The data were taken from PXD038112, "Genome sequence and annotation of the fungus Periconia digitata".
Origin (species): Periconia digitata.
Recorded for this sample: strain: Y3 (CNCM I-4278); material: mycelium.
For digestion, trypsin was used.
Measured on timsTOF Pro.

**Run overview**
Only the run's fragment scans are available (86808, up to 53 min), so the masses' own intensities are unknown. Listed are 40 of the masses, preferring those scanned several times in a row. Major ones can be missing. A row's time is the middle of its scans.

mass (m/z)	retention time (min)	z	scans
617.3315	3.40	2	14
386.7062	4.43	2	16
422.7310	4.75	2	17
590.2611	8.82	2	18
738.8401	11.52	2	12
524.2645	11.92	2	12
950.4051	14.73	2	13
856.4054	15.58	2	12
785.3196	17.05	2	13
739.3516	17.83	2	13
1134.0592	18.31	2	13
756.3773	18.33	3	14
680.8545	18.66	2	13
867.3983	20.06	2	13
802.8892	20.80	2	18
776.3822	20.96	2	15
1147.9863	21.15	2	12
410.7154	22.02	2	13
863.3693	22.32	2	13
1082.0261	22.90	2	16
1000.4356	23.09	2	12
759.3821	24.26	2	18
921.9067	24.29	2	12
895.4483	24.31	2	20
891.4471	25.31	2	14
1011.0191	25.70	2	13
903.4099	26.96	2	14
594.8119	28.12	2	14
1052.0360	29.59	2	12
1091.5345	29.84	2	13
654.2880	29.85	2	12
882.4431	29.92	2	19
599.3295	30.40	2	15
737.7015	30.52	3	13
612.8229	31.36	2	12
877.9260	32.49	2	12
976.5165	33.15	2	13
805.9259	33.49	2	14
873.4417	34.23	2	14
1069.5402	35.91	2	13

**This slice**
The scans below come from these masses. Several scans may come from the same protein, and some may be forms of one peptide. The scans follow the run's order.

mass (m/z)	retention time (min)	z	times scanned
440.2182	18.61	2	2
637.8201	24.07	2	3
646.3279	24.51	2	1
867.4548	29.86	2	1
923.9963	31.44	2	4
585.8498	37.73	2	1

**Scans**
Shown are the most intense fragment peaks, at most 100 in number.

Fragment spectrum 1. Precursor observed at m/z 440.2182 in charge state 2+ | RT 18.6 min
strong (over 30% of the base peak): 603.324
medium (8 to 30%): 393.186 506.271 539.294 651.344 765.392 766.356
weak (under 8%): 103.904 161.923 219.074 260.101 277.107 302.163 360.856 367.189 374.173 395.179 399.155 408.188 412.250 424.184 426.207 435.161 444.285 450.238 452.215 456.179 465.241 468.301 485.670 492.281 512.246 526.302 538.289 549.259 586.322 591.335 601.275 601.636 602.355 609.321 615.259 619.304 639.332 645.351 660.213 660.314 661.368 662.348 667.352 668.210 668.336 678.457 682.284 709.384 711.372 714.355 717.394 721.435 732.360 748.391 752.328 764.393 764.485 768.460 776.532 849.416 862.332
Fragment ions: 302.163 = y5^2+ | 374.173 = b3 | 393.186 = y3 | 506.271 = y4 | 603.324 = y5 | 714.355 = y6-H2O | 732.360 = y6
Call: FEPIMSR
Reliability: 0.95
Protein: hydroxymethylglutaryl-CoA lyase (PDIGIT_LOCUS12751, A0A9W4XT16)

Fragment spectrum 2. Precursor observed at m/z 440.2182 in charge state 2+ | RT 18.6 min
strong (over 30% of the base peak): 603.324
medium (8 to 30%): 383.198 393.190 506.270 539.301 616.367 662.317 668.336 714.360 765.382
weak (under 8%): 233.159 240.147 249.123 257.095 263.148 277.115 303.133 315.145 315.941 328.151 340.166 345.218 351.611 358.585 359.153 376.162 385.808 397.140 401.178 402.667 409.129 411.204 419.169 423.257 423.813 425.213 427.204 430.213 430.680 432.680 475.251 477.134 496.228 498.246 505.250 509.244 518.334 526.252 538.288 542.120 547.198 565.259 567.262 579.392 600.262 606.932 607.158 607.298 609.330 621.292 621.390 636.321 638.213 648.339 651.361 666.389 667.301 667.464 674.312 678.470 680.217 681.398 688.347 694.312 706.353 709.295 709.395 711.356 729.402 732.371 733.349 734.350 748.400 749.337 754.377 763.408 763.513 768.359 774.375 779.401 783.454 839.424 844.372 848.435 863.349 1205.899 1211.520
The same precursor as scan 1 and at about the same time. Shared peaks include scan 1's y3, y4, y5 and y6.
Fragment ions: 249.123 = a2 | 277.115 = b2 | 376.162 = y3-NH3 | 393.190 = y3 | 506.270 = y4 | 603.324 = y5 | 714.360 = y6-H2O | 732.371 = y6
Call: FEPIMSR
Reliability: 0.90
Protein: hydroxymethylglutaryl-CoA lyase (PDIGIT_LOCUS12751, A0A9W4XT16)

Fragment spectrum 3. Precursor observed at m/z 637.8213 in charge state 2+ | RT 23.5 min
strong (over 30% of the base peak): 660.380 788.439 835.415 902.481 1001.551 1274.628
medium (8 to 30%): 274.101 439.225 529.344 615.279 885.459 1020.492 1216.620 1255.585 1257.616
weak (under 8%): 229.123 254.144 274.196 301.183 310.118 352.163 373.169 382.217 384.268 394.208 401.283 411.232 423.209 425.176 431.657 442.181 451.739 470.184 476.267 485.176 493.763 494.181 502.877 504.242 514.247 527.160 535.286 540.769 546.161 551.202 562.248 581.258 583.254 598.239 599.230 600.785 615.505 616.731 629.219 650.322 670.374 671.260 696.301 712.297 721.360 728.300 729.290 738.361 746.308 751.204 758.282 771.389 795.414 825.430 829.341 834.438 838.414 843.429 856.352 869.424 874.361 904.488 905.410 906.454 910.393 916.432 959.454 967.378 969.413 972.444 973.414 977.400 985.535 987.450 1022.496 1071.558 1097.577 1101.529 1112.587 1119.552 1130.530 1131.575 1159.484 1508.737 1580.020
Fragment ions: 274.101 = b3 | 373.169 = b4 | 401.283 = y3 | 451.739 = y7^2+ | 470.184 = b5-NH3 | 529.344 = y4 | 598.239 = b6-NH3 | 660.380 = y5 | 728.300 = b7-H2O | 729.290 = b7-NH3 | 746.308 = b7 | 788.439 = y6 | 856.352 = b8-H2O | 874.361 = b8 | 885.459 = y7-NH3 | 902.481 = y7 | 959.454 = a9 | 987.450 = b9 | 1001.551 = y8 | 1112.587 = y9-H2O
Call: SGEVNQMQLLR
Reliability: 0.99
Protein: Transcription factor 25 (PDIGIT_LOCUS11489, A0A9W4XUQ3)

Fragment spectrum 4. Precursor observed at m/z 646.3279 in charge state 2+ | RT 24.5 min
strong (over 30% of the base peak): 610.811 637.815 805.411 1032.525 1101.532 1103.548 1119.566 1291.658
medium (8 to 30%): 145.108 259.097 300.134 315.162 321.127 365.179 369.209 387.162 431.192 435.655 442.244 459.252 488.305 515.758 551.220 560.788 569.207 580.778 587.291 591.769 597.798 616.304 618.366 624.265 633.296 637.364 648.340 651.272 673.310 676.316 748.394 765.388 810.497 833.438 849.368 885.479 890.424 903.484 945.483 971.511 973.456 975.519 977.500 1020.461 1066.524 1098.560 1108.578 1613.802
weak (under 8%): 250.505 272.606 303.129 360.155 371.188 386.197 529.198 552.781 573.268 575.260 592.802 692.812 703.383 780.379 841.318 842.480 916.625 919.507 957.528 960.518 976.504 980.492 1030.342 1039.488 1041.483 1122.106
Fragment ions: 303.129 = internal TSGG | 431.192 = internal LGME | 488.305 = y4 | 610.811 = y12^2+ | 637.815 = parent-NH3^2+ | 748.394 = y6 | 805.411 = y7 | 975.519 = y9 | 1032.525 = y10 | 1119.566 = y11 | 1291.658 = parent
Call: ATSGGLGMEIVEK
Reliability: 0.85
Protein: Transcription factor 25 (PDIGIT_LOCUS11489, A0A9W4XUQ3)

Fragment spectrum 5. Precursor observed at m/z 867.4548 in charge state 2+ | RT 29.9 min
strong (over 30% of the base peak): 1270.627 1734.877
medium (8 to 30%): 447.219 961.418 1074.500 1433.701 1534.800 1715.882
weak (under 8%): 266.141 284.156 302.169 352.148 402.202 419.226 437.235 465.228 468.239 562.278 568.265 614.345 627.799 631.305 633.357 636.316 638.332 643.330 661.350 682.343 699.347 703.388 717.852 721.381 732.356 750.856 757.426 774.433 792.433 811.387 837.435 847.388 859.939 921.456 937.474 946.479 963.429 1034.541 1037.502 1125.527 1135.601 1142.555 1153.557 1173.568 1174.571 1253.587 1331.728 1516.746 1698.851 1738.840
Fragment ions: 682.343 = b7-H2O | 721.381 = y7 | 792.433 = y8 | 921.456 = y9 | 1034.541 = y10 | 1135.601 = y11 | 1534.800 = y15
Call: AQTGLQTIEAGSFVSPK
Reliability: 0.85
Protein: hydroxymethylglutaryl-CoA lyase (PDIGIT_LOCUS12751, A0A9W4XT16)

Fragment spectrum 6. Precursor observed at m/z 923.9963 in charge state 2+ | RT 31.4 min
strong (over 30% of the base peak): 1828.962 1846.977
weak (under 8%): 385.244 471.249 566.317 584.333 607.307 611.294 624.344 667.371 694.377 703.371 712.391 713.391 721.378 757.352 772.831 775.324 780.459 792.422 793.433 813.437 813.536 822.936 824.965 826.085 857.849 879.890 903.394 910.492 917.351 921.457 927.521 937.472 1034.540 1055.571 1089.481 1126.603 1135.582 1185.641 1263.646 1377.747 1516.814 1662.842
Against scan 5, this peptide measures about 113.08 Da heavier. Recurring here: that scan's y7, y8, y9, y10 and y11.
Fragment ions: 471.249 = b5 | 566.317 = b6-H2O | 584.333 = b6 | 694.377 = b7-H2O | 703.371 = y7-H2O | 712.391 = b7 | 721.378 = y7 | 792.422 = y8 | 813.437 = b8 | 822.936 = y16-H2O^2+ | 921.457 = y9 | 1034.540 = y10 | 1055.571 = b10 | 1126.603 = b11 | 1135.582 = y11 | 1263.646 = y12 | 1662.842 = y16 | 1846.977 = parent
Call: LAQTGLQTIEAGSFVSPK
Reliability: 0.99
Protein: hydroxymethylglutaryl-CoA lyase (PDIGIT_LOCUS12751, A0A9W4XT16)

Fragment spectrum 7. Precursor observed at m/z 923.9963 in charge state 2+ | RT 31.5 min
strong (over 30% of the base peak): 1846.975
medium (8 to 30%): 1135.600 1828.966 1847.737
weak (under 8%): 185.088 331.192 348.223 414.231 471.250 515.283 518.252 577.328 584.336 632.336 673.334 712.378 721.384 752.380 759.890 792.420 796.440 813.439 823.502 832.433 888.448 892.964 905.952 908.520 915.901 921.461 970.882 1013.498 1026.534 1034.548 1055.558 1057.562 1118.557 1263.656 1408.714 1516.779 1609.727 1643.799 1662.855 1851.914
The same precursor as scan 6 and at about the same time. Shared peaks include scan 6's b10, y7, y8, y9, y10, y11, y12 and y16.
Fragment ions: 331.192 = y3 | 414.231 = b4 | 471.250 = b5 | 577.328 = y5 | 584.336 = b6 | 632.336 = y12^2+ | 721.384 = y7 | 792.420 = y8 | 813.439 = b8 | 908.520 = b9-H2O | 921.461 = y9 | 1034.548 = y10 | 1055.558 = b10 | 1118.557 = y11-NH3 | 1135.600 = y11 | 1263.656 = y12 | 1516.779 = b15 | 1662.855 = y16 | 1846.975 = parent
Call: LAQTGLQTIEAGSFVSPK
Reliability: 0.99
Protein: hydroxymethylglutaryl-CoA lyase (PDIGIT_LOCUS12751, A0A9W4XT16)

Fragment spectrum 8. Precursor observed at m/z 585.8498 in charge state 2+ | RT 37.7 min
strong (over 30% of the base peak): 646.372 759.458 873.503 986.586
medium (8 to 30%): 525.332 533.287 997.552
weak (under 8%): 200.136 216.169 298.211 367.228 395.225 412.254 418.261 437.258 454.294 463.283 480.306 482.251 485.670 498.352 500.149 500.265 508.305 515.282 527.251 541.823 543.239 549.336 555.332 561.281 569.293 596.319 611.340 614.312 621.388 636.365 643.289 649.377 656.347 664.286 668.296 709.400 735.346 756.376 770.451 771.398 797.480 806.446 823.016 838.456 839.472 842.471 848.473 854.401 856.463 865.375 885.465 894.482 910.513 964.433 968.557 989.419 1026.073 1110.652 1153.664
Fragment ions: 298.211 = b3 | 395.225 = b4-NH3 | 412.254 = b4 | 418.261 = y4 | 437.258 = y8^2+ | 508.305 = b5-NH3 | 515.282 = y5-H2O | 525.332 = b5 | 533.287 = y5 | 541.823 = y10-NH3^2+ | 621.388 = b6-NH3 | 646.372 = y6 | 759.458 = y7 | 856.463 = y8-NH3 | 873.503 = y8 | 894.482 = b9-NH3 | 986.586 = y9
Call: ALLNLLDSAIK
Reliability: 0.99
Protein: Transcription factor 25 (PDIGIT_LOCUS11489, A0A9W4XUQ3)

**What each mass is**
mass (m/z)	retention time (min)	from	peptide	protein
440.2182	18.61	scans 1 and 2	FEPIMSR	hydroxymethylglutaryl-CoA lyase (A0A9W4XT16)
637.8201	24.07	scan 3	SGEVNQMQLLR	Transcription factor 25 (A0A9W4XUQ3)
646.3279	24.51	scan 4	ATSGGLGMEIVEK	Transcription factor 25 (A0A9W4XUQ3)
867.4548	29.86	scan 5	AQTGLQTIEAGSFVSPK	hydroxymethylglutaryl-CoA lyase (A0A9W4XT16)
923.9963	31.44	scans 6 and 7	LAQTGLQTIEAGSFVSPK	hydroxymethylglutaryl-CoA lyase (A0A9W4XT16)
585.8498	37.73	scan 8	ALLNLLDSAIK	Transcription factor 25 (A0A9W4XUQ3)

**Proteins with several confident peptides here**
- Scans 1, 2, 5, 6 and 7: 3 peptides of hydroxymethylglutaryl-CoA lyase (PDIGIT_LOCUS12751, A0A9W4XT16). These scans cover residues 129-146 and 250-256 of its 431 residues.
- Scans 3, 4 and 8: 3 peptides of Transcription factor 25 (PDIGIT_LOCUS11489, A0A9W4XUQ3). These scans cover residues 244-256, 557-567 and 598-608 of its 688 residues.